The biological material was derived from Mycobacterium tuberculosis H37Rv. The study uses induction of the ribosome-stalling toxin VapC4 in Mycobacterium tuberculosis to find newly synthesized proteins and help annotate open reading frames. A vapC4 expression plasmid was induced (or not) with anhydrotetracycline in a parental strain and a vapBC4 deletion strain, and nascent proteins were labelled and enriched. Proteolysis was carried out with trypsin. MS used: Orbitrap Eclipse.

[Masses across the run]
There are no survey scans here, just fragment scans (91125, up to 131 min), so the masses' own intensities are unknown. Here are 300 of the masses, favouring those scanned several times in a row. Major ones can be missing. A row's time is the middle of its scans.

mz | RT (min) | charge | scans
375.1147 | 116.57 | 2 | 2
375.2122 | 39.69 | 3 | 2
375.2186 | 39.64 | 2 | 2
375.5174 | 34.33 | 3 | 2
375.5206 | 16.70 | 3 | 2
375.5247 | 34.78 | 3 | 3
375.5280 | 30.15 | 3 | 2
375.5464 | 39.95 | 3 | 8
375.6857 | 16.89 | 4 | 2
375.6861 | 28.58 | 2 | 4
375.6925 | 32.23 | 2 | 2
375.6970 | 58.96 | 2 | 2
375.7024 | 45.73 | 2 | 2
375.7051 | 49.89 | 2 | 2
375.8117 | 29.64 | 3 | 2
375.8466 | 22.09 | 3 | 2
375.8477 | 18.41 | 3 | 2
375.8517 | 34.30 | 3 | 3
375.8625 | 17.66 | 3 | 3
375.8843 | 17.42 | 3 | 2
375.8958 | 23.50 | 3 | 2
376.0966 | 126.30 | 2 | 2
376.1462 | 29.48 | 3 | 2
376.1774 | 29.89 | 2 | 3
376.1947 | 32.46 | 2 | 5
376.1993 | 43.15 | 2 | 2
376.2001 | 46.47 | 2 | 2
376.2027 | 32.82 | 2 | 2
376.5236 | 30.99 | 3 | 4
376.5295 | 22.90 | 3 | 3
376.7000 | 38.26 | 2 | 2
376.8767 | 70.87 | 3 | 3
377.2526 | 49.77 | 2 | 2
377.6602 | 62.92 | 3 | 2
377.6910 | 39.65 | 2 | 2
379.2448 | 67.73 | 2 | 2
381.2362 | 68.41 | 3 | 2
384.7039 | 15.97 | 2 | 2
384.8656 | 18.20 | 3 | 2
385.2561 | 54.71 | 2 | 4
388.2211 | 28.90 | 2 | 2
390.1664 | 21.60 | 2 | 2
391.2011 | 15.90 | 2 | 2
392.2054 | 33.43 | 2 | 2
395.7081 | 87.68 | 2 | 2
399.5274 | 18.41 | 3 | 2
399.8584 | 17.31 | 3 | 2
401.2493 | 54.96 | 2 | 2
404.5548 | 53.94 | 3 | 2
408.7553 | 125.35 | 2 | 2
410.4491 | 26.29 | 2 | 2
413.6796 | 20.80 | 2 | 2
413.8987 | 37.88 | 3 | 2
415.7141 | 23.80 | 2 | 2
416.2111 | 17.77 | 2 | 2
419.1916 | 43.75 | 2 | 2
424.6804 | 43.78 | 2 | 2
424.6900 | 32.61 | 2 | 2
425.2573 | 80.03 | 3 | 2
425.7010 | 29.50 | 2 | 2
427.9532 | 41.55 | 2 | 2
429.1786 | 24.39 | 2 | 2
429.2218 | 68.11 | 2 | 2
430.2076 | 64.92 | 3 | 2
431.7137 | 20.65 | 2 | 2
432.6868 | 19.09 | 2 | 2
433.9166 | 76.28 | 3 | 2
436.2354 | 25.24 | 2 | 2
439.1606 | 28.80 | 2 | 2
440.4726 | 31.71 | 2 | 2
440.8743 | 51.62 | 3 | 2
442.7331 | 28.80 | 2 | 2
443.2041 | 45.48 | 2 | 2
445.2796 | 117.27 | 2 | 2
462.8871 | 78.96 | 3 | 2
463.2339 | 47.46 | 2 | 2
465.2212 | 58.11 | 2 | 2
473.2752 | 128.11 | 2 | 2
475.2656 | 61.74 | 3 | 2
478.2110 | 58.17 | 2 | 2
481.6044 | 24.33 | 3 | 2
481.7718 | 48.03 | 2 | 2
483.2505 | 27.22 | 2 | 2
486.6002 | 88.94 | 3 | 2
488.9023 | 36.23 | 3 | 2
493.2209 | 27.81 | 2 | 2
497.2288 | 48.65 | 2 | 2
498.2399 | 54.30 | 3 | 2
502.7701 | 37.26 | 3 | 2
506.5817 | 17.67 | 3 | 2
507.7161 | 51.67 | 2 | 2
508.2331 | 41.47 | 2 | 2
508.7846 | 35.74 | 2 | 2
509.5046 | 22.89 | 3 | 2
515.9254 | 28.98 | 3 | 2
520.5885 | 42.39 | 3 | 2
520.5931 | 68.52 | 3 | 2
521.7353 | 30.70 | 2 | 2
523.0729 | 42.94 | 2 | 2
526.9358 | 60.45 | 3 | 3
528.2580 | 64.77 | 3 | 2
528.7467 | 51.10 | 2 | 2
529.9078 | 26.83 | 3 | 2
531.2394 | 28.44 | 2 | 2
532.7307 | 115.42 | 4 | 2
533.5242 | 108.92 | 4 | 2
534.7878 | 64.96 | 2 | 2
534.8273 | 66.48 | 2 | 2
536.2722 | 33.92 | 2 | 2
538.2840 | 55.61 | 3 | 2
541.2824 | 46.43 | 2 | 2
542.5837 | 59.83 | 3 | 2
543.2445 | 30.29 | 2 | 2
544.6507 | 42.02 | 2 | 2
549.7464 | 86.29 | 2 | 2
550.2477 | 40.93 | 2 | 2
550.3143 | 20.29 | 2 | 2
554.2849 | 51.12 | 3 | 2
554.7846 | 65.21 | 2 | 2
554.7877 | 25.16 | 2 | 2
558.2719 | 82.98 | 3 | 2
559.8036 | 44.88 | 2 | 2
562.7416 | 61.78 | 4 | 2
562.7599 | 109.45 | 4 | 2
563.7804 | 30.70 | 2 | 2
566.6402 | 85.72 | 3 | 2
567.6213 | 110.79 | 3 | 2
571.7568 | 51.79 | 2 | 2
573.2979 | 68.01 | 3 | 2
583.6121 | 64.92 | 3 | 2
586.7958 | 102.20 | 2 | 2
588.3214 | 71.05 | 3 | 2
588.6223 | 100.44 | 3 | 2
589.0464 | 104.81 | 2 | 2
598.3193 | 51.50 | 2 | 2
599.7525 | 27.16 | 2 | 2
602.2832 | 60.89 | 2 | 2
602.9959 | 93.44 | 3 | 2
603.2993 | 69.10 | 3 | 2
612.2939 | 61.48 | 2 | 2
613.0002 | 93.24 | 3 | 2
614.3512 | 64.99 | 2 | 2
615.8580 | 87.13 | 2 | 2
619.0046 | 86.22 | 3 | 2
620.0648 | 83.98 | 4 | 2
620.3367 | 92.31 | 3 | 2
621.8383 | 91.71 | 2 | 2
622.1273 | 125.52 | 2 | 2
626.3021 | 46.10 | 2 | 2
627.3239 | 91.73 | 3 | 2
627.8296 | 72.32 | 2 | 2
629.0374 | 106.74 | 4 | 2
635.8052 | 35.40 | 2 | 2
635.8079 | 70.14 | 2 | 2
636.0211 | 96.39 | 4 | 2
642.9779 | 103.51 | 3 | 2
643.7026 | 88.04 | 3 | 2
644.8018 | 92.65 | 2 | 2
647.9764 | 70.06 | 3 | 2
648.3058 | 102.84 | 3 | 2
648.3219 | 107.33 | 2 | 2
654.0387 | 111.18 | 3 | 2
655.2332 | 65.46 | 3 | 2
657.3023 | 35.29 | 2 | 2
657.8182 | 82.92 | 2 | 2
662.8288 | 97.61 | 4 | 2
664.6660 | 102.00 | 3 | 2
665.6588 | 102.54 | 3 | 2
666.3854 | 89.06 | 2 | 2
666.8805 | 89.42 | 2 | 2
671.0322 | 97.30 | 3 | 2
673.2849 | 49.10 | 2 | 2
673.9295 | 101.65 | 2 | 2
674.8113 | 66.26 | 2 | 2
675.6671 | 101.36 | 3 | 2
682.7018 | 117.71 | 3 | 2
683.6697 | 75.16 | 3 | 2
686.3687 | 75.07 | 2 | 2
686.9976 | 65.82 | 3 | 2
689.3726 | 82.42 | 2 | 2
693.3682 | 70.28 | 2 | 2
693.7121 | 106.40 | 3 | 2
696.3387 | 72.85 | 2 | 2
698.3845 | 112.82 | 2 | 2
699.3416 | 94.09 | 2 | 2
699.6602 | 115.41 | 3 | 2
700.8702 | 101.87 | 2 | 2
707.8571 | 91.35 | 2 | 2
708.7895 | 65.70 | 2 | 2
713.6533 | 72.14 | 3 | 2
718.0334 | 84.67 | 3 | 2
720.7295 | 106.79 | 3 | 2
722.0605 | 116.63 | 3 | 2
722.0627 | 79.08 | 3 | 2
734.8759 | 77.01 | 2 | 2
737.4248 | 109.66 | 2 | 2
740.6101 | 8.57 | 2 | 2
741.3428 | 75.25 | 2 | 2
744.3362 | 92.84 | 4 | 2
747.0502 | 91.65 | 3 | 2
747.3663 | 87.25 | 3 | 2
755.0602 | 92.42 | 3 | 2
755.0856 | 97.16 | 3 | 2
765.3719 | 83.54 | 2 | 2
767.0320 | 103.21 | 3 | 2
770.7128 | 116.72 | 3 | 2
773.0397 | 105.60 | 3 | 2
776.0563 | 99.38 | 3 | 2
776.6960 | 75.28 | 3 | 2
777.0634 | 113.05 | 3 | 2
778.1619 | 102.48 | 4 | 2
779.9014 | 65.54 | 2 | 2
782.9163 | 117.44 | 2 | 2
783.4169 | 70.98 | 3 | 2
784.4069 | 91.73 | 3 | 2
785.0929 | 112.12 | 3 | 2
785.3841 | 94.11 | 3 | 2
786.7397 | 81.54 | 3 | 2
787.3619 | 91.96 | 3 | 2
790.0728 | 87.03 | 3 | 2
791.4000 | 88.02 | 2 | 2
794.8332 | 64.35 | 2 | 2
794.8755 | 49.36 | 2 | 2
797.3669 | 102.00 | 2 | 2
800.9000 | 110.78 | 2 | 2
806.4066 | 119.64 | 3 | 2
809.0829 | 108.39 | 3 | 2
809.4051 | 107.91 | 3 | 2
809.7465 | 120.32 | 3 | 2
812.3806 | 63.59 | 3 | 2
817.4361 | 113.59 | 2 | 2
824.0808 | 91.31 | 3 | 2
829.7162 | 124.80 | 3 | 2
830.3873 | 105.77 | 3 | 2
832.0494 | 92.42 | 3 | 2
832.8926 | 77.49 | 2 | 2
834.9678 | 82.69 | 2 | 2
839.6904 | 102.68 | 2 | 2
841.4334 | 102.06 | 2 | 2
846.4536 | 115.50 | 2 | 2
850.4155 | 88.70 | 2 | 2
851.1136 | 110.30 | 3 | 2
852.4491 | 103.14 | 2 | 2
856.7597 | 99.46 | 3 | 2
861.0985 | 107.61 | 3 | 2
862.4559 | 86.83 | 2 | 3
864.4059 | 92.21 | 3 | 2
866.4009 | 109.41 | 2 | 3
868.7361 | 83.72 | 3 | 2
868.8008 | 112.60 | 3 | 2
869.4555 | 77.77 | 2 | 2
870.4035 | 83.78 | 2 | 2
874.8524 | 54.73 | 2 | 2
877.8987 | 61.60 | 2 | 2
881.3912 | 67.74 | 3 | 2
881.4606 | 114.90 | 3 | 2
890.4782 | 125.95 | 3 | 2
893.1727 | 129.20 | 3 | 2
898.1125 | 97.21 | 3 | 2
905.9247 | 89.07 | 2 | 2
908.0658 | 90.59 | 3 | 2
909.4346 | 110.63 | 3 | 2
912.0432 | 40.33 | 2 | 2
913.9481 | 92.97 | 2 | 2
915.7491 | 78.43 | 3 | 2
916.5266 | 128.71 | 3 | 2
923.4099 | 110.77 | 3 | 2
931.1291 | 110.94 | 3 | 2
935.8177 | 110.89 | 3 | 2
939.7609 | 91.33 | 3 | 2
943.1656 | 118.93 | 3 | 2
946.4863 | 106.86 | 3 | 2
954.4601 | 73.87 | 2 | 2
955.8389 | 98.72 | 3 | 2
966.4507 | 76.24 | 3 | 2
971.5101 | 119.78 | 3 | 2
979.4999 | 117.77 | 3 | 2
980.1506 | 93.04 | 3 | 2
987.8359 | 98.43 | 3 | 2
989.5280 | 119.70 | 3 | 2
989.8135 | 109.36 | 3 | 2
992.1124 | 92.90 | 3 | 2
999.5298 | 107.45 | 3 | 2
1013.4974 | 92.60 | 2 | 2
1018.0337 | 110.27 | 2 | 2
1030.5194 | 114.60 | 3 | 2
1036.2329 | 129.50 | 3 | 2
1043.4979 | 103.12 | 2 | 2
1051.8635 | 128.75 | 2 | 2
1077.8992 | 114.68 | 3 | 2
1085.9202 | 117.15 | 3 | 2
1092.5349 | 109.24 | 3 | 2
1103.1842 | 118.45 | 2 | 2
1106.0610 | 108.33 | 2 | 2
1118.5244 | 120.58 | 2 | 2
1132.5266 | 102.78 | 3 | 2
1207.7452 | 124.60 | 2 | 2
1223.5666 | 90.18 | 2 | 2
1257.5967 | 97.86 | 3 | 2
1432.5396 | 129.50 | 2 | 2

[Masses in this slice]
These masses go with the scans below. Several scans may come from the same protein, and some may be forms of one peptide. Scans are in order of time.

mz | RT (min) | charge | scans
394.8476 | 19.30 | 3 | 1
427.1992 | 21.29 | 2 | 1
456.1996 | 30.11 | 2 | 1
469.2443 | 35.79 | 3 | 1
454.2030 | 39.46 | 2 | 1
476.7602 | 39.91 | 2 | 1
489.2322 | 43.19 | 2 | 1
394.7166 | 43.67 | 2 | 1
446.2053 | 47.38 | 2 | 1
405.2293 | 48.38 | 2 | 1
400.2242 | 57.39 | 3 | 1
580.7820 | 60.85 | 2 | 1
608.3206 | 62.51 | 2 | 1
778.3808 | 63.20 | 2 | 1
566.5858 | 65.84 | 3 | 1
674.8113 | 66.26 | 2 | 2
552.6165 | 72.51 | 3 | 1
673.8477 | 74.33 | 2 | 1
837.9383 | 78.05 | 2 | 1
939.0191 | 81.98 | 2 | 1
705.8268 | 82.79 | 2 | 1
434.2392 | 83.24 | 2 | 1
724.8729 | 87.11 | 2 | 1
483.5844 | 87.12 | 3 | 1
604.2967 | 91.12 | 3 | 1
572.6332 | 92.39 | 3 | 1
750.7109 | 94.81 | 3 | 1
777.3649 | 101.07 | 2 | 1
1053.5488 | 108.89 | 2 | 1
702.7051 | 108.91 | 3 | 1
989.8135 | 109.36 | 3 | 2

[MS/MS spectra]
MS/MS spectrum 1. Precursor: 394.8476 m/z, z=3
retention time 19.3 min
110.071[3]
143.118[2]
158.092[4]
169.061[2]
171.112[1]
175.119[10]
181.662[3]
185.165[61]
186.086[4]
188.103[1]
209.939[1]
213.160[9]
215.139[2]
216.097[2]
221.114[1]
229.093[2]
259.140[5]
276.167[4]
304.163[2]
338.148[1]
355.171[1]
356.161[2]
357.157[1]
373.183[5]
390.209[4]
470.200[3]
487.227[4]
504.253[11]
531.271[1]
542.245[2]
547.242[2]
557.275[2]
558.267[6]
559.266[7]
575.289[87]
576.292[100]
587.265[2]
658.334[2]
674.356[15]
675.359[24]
Likeliest peptide: no confident match

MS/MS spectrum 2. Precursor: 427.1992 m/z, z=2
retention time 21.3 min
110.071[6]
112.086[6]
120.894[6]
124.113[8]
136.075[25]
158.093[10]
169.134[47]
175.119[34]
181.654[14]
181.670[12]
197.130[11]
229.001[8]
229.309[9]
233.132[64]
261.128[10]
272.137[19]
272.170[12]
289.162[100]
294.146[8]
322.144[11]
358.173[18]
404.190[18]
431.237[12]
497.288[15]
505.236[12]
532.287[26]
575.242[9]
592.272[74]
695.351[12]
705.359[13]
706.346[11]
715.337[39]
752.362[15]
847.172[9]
Likeliest peptide: M(+15.99)LSTDNR isolated at M+1, 90%
Peaks accounted for: y1 175.119; y2 289.162; y3 404.190; y4 505.236; y5 592.272; y6 705.359; b2 261.128; y1-NH3 158.093; y2-NH3 272.137; y5-NH3 575.242; b2-CH4SO 197.130; a2 233.132; imm(R-NH3) 112.086

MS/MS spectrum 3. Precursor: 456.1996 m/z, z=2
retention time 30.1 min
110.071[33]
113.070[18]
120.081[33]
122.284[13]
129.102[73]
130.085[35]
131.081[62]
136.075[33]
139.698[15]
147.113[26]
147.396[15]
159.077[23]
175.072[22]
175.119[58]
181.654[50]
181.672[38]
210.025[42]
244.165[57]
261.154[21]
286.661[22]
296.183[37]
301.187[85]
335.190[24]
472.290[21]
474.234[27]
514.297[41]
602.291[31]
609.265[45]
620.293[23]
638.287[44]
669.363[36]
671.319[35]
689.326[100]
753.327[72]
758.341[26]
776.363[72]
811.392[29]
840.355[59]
Likeliest peptide: ASDM(+15.99)W(+3.99)GPK, 90%
Peaks accounted for: y1 147.113; y2 244.165; y3 301.187; y6 753.327; y7 840.355; b2 159.077; y1-H2O 129.102; y1-NH3 130.085; y4-NH3 474.234; y6-CH4SO 689.326; a2 131.081

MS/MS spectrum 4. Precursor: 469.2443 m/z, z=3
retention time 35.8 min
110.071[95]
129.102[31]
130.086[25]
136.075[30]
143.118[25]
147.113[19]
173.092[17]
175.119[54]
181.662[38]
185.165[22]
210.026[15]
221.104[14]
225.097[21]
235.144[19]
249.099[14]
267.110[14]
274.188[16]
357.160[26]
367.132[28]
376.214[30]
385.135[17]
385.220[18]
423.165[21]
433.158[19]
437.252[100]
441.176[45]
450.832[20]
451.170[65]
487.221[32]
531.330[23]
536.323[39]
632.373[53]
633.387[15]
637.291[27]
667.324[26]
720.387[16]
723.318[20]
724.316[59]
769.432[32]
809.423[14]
Likeliest peptide: HSTDPVHTATLAR, 99%
Peaks accounted for: y1 175.119; y5 531.330; y6 632.373; y7 769.432; y7 2+ 385.220; b2 225.097; b4 441.176; b6 637.291; y7-H2O 2+ 376.214; b4-H2O 423.165; imm(H) 110.071

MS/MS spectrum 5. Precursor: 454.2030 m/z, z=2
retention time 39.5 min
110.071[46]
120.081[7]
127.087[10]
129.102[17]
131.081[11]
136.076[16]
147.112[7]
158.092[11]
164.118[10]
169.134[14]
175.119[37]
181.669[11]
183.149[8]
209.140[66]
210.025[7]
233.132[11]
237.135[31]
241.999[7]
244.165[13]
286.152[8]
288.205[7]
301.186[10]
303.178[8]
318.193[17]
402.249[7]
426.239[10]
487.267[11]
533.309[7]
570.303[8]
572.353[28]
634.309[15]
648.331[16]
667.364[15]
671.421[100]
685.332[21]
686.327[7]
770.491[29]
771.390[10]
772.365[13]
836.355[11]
Against scan 3, this peptide measures about 3.99 Da lighter. The peaks in common include that scan's y1, y2 and y3. Shifted by that mass: that scan's y7 to 836.355.
Likeliest peptide: ASDM(+15.99)WGPK, 90%
Peaks accounted for: y1 147.112; y2 244.165; y3 301.186; y4 487.267; y5 634.309; y7 836.355; y1-H2O 129.102; y5-CH4SO 570.303; y6-CH4SO 685.332; y7-CH4SO 772.365; a2 131.081

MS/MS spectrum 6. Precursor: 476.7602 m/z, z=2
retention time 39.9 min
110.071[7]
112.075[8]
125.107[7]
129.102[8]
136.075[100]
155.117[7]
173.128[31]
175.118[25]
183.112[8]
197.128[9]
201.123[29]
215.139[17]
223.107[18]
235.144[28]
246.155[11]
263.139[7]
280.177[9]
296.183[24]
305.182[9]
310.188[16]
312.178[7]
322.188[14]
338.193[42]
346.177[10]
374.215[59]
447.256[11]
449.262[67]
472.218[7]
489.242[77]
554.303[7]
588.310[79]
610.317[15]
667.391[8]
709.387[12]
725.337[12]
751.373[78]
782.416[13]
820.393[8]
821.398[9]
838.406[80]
Likeliest peptide: VAWHLGNR, 35% / VADLIEHR, 30%
Another sequence also explains some of the peaks.
Peaks accounted for under the best match: y1 175.118; y3 346.177; y6 782.416; imm(H) 110.071
Another precursor seems to contribute: LSYVDQAR, 2+, precursor 476.25. Ions: b2 201.123; y2 246.155; y3 374.215; y4 489.242; y5 588.310; y6 751.373; y7 838.406

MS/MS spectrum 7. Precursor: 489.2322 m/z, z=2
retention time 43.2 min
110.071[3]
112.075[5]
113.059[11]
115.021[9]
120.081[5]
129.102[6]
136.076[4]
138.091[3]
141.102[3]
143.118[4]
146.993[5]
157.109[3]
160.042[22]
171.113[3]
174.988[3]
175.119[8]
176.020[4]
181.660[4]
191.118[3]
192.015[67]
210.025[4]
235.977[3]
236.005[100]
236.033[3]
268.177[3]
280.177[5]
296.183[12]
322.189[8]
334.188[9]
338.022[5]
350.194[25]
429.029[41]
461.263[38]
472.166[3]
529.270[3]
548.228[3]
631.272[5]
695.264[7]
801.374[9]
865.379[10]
Likeliest peptide: not identified

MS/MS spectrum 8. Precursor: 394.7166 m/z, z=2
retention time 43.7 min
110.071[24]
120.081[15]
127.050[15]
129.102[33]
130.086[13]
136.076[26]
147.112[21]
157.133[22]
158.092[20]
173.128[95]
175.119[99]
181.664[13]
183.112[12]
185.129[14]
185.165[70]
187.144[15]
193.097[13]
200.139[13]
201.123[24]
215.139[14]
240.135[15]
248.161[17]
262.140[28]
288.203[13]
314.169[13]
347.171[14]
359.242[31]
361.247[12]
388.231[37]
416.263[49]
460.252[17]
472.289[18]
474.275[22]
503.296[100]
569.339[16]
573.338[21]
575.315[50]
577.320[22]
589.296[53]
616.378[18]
Likeliest peptide: AKDDLAR, 60% / GDLSGLAR, 15%
Another sequence also explains some of the peaks.
Peaks accounted for under the best match: y1 175.119; y3 359.242; y4 474.275; y5 589.296; b2 200.139; y1-NH3 158.092; b2-NH3 183.112

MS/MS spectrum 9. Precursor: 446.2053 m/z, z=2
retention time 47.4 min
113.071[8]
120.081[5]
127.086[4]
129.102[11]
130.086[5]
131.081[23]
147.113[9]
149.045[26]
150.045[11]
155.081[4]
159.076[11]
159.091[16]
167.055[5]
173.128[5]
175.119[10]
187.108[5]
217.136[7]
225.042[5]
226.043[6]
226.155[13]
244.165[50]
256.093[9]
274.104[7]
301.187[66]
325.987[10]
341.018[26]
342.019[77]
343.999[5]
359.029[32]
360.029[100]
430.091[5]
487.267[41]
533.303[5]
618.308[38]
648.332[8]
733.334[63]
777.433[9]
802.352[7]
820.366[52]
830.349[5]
Compared with scan 5, this peptide measures about 16.00 Da lighter. The peaks in common include scan 5's y1, y2, y3 and y4. Moved by the same mass: that scan's y5 to 618.308, y7 to 820.366.
Likeliest peptide: ASDMWGPK, 99%
Peaks accounted for: y1 147.113; y2 244.165; y3 301.187; y4 487.267; y5 618.308; y6 733.334; y7 820.366; b2 159.076; b3 274.104; y1-H2O 129.102; y1-NH3 130.086; y2-H2O 226.155; y7-H2O 802.352; b3-H2O 256.093; a2 131.081; internal GP-CO 127.086; internal GP 155.081; imm(W) 159.091

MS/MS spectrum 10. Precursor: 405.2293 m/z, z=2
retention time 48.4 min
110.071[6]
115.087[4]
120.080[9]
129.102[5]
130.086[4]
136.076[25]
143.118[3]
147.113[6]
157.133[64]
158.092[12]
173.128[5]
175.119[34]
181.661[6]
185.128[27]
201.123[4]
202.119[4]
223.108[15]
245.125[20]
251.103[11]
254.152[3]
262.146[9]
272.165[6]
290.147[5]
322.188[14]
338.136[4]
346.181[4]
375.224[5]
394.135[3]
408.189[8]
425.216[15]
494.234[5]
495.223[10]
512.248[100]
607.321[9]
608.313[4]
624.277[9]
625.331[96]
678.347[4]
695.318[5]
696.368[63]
Likeliest peptide: LAISYSR, 98%
Peaks accounted for: y1 175.119; y3 425.216; y4 512.248; y5 625.331; y6 696.368; b2 185.128; y1-NH3 158.092; y2-NH3 245.125; y3-NH3 408.189; y4-H2O 494.234; y4-NH3 495.223; y5-H2O 607.321; a2 157.133; internal IS-CO 173.128; internal IS 201.123; internal SY-CO 223.108; internal SY 251.103; internal SYS 338.136; imm(Y) 136.076

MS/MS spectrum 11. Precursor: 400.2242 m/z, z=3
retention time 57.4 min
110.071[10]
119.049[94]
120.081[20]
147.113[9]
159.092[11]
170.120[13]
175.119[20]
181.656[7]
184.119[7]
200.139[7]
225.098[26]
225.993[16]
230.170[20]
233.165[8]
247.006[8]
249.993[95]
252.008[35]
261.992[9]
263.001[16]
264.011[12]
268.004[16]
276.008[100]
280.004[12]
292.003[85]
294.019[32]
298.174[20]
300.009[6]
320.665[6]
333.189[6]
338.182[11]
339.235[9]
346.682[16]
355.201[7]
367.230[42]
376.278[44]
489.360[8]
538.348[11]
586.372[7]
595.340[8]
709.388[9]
Likeliest peptide: ISHIQTSWVK, 60%
Peaks accounted for: y1 147.113; b3 338.182; imm(H) 110.071; imm(W) 159.092

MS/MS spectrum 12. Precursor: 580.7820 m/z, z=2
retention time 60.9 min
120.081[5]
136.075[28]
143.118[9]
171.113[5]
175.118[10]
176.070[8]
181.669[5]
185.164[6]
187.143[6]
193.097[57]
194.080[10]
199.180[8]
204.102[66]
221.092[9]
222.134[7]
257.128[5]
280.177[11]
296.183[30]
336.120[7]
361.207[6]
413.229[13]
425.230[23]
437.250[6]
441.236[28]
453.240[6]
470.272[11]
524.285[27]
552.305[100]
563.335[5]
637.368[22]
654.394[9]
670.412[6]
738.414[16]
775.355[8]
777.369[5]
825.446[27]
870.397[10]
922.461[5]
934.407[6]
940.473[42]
Likeliest peptide: GYDSTLSYVR, 99%
Peaks accounted for: y1 175.118; y3 437.250; y4 524.285; y5 637.368; y6 738.414; y7 825.446; y7 2+ 413.229; y8 940.473; b2 221.092; b3 336.120; y8-H2O 922.461; a2 193.097; imm(Y) 136.075

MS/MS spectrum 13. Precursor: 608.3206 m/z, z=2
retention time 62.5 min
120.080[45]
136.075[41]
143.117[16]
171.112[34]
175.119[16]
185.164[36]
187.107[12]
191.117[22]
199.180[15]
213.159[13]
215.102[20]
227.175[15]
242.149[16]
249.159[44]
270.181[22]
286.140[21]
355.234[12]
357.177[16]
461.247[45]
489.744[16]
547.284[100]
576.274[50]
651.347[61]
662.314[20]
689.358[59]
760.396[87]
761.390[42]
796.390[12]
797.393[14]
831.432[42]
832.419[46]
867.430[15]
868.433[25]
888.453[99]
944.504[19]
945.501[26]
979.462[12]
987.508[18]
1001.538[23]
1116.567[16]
Likeliest peptide: VDLGAAIDTQGR, 99%
Peaks accounted for: y1 175.119; y4 461.247; y5 576.274; y6 689.358; y7 760.396; y8 831.432; y9 888.453; y10 1001.538; y11 1116.567; b2 215.102; a2 187.107; internal LGA 242.149; internal DLG 286.140; internal DLGA 357.177

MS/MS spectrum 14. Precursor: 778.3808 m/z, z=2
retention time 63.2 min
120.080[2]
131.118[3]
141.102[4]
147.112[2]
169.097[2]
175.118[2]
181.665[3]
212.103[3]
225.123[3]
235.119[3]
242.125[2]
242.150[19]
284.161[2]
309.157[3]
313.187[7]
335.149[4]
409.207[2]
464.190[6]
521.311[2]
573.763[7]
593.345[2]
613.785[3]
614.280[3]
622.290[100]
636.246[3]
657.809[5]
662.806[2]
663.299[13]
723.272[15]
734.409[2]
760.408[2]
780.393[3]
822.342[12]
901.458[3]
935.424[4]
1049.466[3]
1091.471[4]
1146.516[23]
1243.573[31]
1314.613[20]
Likeliest peptide: IQAPPNLVSGDEC(+57.02)R, 99%
Peaks accounted for: y1 175.118; y2 335.149; y3 464.190; y5 636.246; y6 723.272; y7 822.342; y8 935.424; y9 1049.466; y10 1146.516; y10 2+ 573.763; y11 1243.573; y11 2+ 622.290; y12 1314.613; y12 2+ 657.809; b2 242.150; b3 313.187; b2-NH3 225.123; internal AP-CO 141.102; internal AP 169.097; internal PN 212.103; internal PPN 309.157; internal PPNLV 521.311

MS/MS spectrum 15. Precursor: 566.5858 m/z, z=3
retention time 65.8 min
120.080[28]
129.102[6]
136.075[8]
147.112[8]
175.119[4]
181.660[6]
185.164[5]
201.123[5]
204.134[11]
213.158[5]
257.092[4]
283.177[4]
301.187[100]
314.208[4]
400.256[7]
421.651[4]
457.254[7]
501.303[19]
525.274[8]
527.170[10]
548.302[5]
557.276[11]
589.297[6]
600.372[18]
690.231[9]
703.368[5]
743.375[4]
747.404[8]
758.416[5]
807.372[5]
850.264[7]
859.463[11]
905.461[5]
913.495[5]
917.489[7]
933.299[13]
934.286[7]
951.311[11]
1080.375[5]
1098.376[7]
Likeliest peptide: DNC(+57.02)HYC(+57.02)TFVTVPGK, 99%
Peaks accounted for: y1 147.112; y2 204.134; y3 301.187; y4 400.256; y5 501.303; y6 600.372; b4 527.170; b5 690.231; b6 850.264; b7 951.311; b8 1098.376; y1-H2O 129.102; y3-H2O 283.177; b7-H2O 933.299; b7-NH3 934.286; b8-H2O 1080.375; internal VT 201.123; imm(F) 120.080; imm(Y) 136.075

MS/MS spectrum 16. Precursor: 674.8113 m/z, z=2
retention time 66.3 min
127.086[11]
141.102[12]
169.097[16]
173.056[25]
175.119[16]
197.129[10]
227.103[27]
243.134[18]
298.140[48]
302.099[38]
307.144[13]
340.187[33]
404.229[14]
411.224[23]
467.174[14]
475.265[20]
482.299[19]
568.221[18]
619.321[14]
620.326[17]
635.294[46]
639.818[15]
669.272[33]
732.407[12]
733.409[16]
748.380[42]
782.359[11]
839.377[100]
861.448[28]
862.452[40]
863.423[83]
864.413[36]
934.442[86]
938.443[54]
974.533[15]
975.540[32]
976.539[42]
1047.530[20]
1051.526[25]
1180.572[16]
Likeliest peptide: GDELADLC(+57.02)ASAAR, 99%
Peaks accounted for: y1 175.119; y4 404.229; y5 475.265; y6 635.294; y7 748.380; y9 934.442; y10 1047.530; b2 173.056; b3 302.099
Another precursor seems to contribute: APELVGITTC(+57.02)C(+57.02)K, 2+, precursor 674.83. Ions: b2 169.097; b3 298.140; y2 307.144; b4 411.224; y3 467.174; y4 568.221; y5 669.272; y6 782.359; y7 839.377; y8 938.443; y9 1051.526; y10 1180.572

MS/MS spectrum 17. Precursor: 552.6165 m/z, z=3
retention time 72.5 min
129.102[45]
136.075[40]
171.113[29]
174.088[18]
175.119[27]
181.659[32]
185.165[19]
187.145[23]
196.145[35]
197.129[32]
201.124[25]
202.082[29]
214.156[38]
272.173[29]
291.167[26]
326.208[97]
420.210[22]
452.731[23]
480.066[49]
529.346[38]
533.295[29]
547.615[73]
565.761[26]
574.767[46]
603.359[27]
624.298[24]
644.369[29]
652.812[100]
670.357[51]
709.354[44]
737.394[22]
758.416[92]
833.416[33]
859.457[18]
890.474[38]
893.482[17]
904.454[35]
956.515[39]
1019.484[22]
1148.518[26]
Likeliest peptide: NSDLGVNPTNDGALIR, 90%
Peaks accounted for: y1 175.119; y5 529.346; y6 644.369; y7 758.416; y8 859.457; y9 956.515; b2 202.082; a2 174.088

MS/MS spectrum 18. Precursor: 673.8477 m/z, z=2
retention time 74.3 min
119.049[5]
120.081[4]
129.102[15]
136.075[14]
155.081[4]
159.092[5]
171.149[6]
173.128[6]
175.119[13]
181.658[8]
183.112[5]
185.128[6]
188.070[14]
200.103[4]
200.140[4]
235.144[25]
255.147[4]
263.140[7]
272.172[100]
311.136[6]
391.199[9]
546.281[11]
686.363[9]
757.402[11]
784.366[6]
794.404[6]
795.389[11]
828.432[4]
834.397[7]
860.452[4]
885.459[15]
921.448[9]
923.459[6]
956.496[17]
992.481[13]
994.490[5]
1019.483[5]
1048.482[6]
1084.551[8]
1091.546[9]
Likeliest peptide: YVQAGAAWIDPR, 99%
Peaks accounted for: y1 175.119; y2 272.172; y5 686.363; y6 757.402; y7 828.432; y8 885.459; y9 956.496; y10 1084.551; b2 263.140; b3 391.199; y2-NH3 255.147; a2 235.144; internal QA 200.103; imm(Y) 136.075; imm(W) 159.092

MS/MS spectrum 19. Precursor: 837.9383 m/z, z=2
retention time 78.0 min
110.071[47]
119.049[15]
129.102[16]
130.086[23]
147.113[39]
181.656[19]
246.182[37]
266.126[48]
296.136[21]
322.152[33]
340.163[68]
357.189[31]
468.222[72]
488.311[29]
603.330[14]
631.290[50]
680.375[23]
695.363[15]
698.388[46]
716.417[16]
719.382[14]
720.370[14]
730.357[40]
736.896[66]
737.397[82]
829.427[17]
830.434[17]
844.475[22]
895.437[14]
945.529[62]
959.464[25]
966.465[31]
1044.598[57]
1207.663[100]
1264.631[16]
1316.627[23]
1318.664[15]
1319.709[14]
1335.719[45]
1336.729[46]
Likeliest peptide: TTHQYVTQIDELVK, 99%
Peaks accounted for: y1 147.113; y2 246.182; y4 488.311; y5 603.330; y6 716.417; y7 844.475; y8 945.529; y9 1044.598; y10 1207.663; y11 1335.719; y12 2+ 736.896; b3 340.163; b4 468.222; b5 631.290; b6 730.357; b8 959.464; b11 1316.627; y1-H2O 129.102; y1-NH3 130.086; b3-H2O 322.152; parent-NH3 2+ 829.427; internal HQ 266.126; imm(H) 110.071; y12 2+ M+1 737.397; y11 M+1 1336.729

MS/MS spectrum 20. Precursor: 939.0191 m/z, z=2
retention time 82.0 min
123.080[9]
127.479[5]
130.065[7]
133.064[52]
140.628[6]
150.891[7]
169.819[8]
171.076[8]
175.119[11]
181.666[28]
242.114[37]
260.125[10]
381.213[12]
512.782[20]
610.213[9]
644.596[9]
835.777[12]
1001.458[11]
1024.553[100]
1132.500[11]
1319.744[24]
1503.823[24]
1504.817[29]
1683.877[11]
Likeliest peptide: STALPSPVVPPQANASALR isolated at M+1, 90%
Peaks accounted for: y1 175.119; y10 1024.553; y10 2+ 512.782; y13 1319.744; y15 1503.823; b3 260.125; b2-H2O 171.076; b3-H2O 242.114; internal PSPV 381.213; y15 M+1 1504.817

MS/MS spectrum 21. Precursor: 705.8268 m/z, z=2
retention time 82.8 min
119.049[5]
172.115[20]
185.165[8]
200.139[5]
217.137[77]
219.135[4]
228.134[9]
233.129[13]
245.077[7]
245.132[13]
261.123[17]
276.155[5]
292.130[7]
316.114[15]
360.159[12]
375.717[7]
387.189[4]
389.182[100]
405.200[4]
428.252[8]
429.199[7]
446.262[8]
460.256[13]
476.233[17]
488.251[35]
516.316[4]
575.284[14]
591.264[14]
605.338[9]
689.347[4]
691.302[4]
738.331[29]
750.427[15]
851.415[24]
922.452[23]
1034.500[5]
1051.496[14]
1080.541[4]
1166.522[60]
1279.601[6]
Likeliest peptide: MIDEALFDAEEK, 99%
Peaks accounted for: y2 276.155; y3 405.200; y4 476.233; y5 591.264; y6 738.331; y7 851.415; y8 922.452; y9 1051.496; y10 1166.522; y11 1279.601; b2 245.132; b3 360.159; y3-H2O 387.189; a2 217.137; internal DE 245.077; internal DEA 316.114; internal IDEA 429.199

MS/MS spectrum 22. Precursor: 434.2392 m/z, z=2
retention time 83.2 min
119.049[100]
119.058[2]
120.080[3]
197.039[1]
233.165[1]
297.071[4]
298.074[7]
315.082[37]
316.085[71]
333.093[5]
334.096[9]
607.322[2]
Likeliest peptide: FLEGFVR, 60%
Peaks accounted for: y5 607.322; a2 233.165; imm(F) 120.080

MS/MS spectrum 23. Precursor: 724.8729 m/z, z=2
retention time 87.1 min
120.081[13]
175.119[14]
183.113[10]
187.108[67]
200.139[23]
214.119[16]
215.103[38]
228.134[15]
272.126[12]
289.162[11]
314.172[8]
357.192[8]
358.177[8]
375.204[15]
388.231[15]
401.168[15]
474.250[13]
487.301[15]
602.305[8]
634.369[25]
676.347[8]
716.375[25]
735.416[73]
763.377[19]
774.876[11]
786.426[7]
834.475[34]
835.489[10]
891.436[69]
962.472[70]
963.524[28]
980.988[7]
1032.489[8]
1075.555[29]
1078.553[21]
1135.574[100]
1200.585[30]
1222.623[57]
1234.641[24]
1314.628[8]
Likeliest peptide: DVVGDEVTFVVNR, 99%
Peaks accounted for: y1 175.119; y2 289.162; y3 388.231; y4 487.301; y5 634.369; y6 735.416; y8 963.524; y9 1078.553; y10 1135.574; y11 1234.641; b2 215.103; b3 314.172; a2 187.108; internal VGD 272.126; internal VGDE 401.168; imm(F) 120.081
Another precursor seems to contribute: VNIEVAPHNPAMDALQPAMR, 3+, precursor 725.37. Ions: b2 214.119; y4 474.250; y5 602.305; y7 786.426; y11 1200.585; y12 1314.628

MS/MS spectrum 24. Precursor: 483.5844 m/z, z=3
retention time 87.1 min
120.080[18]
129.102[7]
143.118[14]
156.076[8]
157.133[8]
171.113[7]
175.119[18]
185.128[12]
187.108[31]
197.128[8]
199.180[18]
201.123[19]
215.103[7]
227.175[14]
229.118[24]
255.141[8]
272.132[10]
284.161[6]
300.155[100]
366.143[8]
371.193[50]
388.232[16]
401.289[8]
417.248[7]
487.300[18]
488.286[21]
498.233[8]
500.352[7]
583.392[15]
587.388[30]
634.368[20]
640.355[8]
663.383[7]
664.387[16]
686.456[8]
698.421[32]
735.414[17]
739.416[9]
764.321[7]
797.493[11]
The same neutral mass as scan 23, in a different charge state and at about the same time. Recurring here: that scan's b2, y1, y3, y4, y5 and y6.
Likeliest peptide: DVVGDEVTFVVNR, 99%
Peaks accounted for: y1 175.119; y3 388.232; y4 487.300; y5 634.368; y6 735.414; b2 215.103; b4 371.193; y2-NH3 272.132; a2 187.108; imm(F) 120.080

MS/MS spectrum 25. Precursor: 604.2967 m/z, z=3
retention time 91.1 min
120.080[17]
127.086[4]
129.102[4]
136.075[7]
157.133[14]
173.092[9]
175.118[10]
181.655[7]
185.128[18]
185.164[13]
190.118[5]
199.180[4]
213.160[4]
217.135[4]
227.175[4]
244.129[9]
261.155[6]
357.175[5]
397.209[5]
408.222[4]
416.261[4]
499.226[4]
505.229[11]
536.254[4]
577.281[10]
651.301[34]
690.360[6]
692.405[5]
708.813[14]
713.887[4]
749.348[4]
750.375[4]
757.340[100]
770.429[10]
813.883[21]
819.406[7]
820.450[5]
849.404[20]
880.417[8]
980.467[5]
Likeliest peptide: IAIPDTEYDREFWR, 99%
Peaks accounted for: y1 175.118; y5 2+ 397.209; y7 2+ 536.254; y9 2+ 651.301; y10 2+ 708.813; y11 2+ 757.340; y11 3+ 505.229; y12 2+ 813.883; y13 2+ 849.404; b2 185.128; a2 157.133; imm(F) 120.080; imm(Y) 136.075

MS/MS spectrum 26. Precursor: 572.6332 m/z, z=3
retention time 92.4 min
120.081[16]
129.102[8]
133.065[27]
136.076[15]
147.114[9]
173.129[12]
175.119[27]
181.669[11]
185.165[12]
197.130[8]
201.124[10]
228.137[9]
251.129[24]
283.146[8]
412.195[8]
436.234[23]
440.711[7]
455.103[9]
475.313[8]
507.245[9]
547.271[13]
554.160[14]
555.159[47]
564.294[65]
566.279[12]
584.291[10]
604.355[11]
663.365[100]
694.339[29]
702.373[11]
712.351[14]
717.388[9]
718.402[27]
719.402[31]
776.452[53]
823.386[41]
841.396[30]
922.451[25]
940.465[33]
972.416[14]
Likeliest peptide: EFGHIQEVIVQNFR, 99%
Peaks accounted for: y1 175.119; y3 436.234; y4 564.294; y5 663.365; y6 776.452; b5 584.291; b6 712.351; b7 841.396; b8 940.465; y4-NH3 547.271; b5-H2O 566.279; b6-H2O 694.339; b7-H2O 823.386; b7-H2O 2+ 412.195; b8-H2O 922.451; internal VQ 228.137; imm(F) 120.081

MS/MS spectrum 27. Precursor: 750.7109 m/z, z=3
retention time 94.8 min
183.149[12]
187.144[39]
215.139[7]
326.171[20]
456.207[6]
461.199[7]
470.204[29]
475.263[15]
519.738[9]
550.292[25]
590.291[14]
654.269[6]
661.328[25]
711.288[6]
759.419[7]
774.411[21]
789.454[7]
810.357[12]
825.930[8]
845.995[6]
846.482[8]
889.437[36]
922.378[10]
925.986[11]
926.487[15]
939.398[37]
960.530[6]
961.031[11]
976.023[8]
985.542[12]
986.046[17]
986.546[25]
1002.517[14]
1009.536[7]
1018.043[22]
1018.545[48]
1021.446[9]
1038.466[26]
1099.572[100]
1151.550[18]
Likeliest peptide: QEHC(+57.02)VGVEVLPLDLADTQAR, 99%
Peaks accounted for: y4 475.263; y5 590.291; y6 661.328; y7 774.411; y8 889.437; y9 1002.517; y10 1099.572; y10 2+ 550.292; b5 654.269; b6 711.288; b7 810.357; b8 939.398; b8 2+ 470.204; b9 1038.466; b9 2+ 519.738; b10 1151.550; b8-NH3 922.378; b8-H2O 2+ 461.199; b9-NH3 1021.446; internal PLD 326.171

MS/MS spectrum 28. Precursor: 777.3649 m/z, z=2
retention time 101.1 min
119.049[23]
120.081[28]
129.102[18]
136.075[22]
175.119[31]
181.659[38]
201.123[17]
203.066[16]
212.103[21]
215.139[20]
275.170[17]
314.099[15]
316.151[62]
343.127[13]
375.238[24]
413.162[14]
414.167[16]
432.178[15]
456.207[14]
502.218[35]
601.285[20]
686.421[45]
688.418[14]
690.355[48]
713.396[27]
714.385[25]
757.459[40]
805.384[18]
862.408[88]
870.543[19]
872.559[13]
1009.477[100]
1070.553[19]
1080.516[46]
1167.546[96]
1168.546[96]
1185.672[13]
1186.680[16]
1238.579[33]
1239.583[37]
Likeliest peptide: SDLASAFGDWESIR, 99%
Peaks accounted for: y1 175.119; y3 375.238; y5 690.355; y6 805.384; y7 862.408; y8 1009.477; y9 1080.516; y10 1167.546; y11 1238.579; b2 203.066; b3 316.151; b5-H2O 456.207; internal SI 201.123; imm(F) 120.081; y10 M+1 1168.546; y11 M+1 1239.583
Another precursor seems to contribute: DDTVAVIGC(+57.02)GGVGDAAIAGAALVGAK, 3+, precursor 776.73. Ions: y3 275.170; b5 502.218; b6 601.285; y8 686.421; y9 757.459; y10 870.543

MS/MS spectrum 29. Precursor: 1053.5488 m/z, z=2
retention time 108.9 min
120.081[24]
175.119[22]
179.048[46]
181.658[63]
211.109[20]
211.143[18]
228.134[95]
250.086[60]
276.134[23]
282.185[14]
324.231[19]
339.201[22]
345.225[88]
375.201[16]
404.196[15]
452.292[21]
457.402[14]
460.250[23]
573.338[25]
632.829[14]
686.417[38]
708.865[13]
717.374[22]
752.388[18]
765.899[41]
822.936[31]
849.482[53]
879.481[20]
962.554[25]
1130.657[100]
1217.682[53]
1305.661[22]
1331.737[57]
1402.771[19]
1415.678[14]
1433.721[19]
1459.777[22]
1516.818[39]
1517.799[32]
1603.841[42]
Likeliest peptide: VQFQSGGANSPALYLLDGLR, 99%
Peaks accounted for: y1 175.119; y3 345.225; y4 460.250; y5 573.338; y6 686.417; y7 849.482; y8 962.554; y10 1130.657; y11 1217.682; y12 1331.737; y13 1402.771; y14 1459.777; y15 1516.818; y16 1603.841; b2 228.134; b3 375.201; b2-NH3 211.109; internal QF 276.134; internal QFQ 404.196; imm(F) 120.081

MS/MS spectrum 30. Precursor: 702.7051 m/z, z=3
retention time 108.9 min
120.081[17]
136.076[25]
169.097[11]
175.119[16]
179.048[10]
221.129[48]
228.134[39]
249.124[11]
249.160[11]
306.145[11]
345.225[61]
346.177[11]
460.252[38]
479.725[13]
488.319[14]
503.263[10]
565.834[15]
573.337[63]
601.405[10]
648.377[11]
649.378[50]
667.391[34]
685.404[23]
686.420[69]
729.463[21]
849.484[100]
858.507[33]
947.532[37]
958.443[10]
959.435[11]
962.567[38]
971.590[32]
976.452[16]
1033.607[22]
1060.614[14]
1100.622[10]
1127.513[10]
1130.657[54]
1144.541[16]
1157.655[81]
The same neutral mass as scan 29, in a different charge state and at about the same time. The peaks in common include scan 29's y1, y3, y4, y5, y6, y7, y8 and y10.
Likeliest peptide: VQFQSGGANSPALYLLDGLR, 99%
Peaks accounted for: y1 175.119; y3 345.225; y4 460.252; y5 573.337; y6 686.420; y7 849.484; y8 962.567; y9 1033.607; y10 1130.657; y10 2+ 565.834; b2 228.134; b4 503.263; b10 976.452; b12 1144.541; b10-H2O 958.443; b12-NH3 1127.513; internal PA 169.097; imm(F) 120.081; imm(Y) 136.076
Another precursor seems to contribute: TFGELEQLLLSR, 2+, precursor 703.39. Ions: b2 249.124; b3 306.145; y4 488.319; y5 601.405; y6 729.463; y7 858.507; y8 971.590; y10 1157.655

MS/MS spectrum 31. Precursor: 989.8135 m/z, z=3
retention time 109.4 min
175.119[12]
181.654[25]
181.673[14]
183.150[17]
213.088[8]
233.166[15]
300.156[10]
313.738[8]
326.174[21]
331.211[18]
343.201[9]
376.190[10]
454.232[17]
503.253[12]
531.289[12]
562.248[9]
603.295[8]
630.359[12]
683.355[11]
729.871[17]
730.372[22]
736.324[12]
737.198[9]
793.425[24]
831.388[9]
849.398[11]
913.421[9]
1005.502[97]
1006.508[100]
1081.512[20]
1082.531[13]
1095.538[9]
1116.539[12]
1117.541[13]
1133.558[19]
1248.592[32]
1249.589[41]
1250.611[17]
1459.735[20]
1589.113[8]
Likeliest peptide: LADASYDLVFIDADPIDQPDYVAEGVR, 99%
Peaks accounted for: y1 175.119; y3 331.211; y5 531.289; y6 630.359; y7 793.425; y9 1005.502; y9 2+ 503.253; y10 1133.558; y11 1248.592; y13 2+ 729.871; b3 300.156; b7 736.324; b8 849.398; b10 1095.538; y10-NH3 1116.539; b8-H2O 831.388; internal DP 213.088; internal DPI 326.174; internal FID 376.190; internal PIDQ 454.232; y13 2+ M+1 730.372; y9 M+1 1006.508; y10-NH3 M+1 1117.541; y11 M+1 1249.589

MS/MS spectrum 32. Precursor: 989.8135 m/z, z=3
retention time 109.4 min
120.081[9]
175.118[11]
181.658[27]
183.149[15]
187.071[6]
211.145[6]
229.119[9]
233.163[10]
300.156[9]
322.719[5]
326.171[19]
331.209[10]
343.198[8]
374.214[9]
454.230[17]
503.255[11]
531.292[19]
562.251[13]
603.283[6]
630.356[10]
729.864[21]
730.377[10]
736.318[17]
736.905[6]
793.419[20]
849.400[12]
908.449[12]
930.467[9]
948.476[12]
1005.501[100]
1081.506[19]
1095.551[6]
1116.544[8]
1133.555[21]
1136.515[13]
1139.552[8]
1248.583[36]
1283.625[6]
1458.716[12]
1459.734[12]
Same precursor as scan 31 and at about the same time. The peaks in common include that scan's y5, y6, y7, y9, y9 2+, y10, y11 and y13 2+.
Likeliest peptide: LADASYDLVFIDADPIDQPDYVAEGVR, 99%
Peaks accounted for: y1 175.118; y3 331.209; y5 531.292; y6 630.356; y7 793.419; y8 908.449; y9 1005.501; y9 2+ 503.255; y10 1133.555; y11 1248.583; y13 1458.716; y13 2+ 729.864; b3 300.156; b7 736.318; b8 849.400; b9 948.476; b10 1095.551; b6-H2O 603.283; b9-H2O 930.467; internal PI-CO 183.149; internal AD 187.071; internal PI 211.145; internal DL 229.119; internal DPI 326.171; internal PIDQ 454.230; imm(F) 120.081

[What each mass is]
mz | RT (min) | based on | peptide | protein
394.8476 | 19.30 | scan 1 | unknown | -
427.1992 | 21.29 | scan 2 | M(+15.99)LSTDNR isolated at M+1 | Possible dioxygenase (O53311)
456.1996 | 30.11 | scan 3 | ASDM(+15.99)W(+3.99)GPK | fbpA
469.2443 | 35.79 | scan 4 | HSTDPVHTATLAR | bioF2
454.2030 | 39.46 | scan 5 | ASDM(+15.99)WGPK | fbpA
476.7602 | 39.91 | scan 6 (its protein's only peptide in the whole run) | VAWHLGNR (only a guess) | Urease accessory protein UreE C-terminal domain-containing protein (A0ABD4Q892), if the peptide is right (rests on one peptide)
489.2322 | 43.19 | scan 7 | unknown | -
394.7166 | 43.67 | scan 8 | AKDDLAR (uncertain) | -
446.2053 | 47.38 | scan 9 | ASDMWGPK | fbpA
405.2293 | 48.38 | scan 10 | LAISYSR | fbiC
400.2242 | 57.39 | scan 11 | ISHIQTSWVK (uncertain) | fbiC, if the peptide is right
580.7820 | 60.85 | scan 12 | GYDSTLSYVR | fbiC
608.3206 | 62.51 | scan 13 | VDLGAAIDTQGR | fbiC
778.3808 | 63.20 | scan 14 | IQAPPNLVSGDEC(+57.02)R | fbiC
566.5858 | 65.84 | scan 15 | DNC(+57.02)HYC(+57.02)TFVTVPGK | fbiC
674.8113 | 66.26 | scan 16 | GDELADLC(+57.02)ASAAR | fbiC
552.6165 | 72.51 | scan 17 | NSDLGVNPTNDGALIR | frr
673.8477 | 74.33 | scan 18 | YVQAGAAWIDPR | fbiC
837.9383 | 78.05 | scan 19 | TTHQYVTQIDELVK | frr
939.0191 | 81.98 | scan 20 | STALPSPVVPPQANASALR isolated at M+1 | fbiC
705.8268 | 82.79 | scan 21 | MIDEALFDAEEK | frr
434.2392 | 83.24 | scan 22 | FLEGFVR (uncertain) | fbpA, if the peptide is right
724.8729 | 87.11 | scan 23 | DVVGDEVTFVVNR | fbiC
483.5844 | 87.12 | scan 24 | DVVGDEVTFVVNR | fbiC
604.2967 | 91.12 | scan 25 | IAIPDTEYDREFWR | Rv0250c
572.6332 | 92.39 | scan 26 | EFGHIQEVIVQNFR | fbiC
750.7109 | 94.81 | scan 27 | QEHC(+57.02)VGVEVLPLDLADTQAR | Possible ketoacyl reductase (Q10782)
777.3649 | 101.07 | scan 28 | SDLASAFGDWESIR | fbiC
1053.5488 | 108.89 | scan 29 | VQFQSGGANSPALYLLDGLR | fbpA
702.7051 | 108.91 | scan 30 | VQFQSGGANSPALYLLDGLR | fbpA
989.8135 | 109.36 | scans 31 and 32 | LADASYDLVFIDADPIDQPDYVAEGVR | Rv1220c

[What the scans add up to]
- Scans 3, 5, 9, 29 and 30: 2 peptides of Diacylglycerol acyltransferase/mycolyltransferase Ag85A (fbpA, P9WQP3). These scans cover residues 67-86 and 219-226 of its 338 residues. Scan 22 may belong here too.
- Scans 10, 12, 13, 14, 15, 16, 18, 20, 23, 24, 26 and 28: 11 peptides of FO synthase (fbiC, P9WP77). These scans cover residues 9-27, 52-64, 82-88, 100-113, 166-175, 283-296, 331-344, 398-409, 447-458, 464-477 and 538-550 of its 856 residues. Scan 11 may belong here too.
- Scans 17, 19 and 21: 3 peptides of Ribosome-recycling factor (frr, P9WGY1). These scans cover residues 1-12, 84-99 and 163-176 of its 185 residues.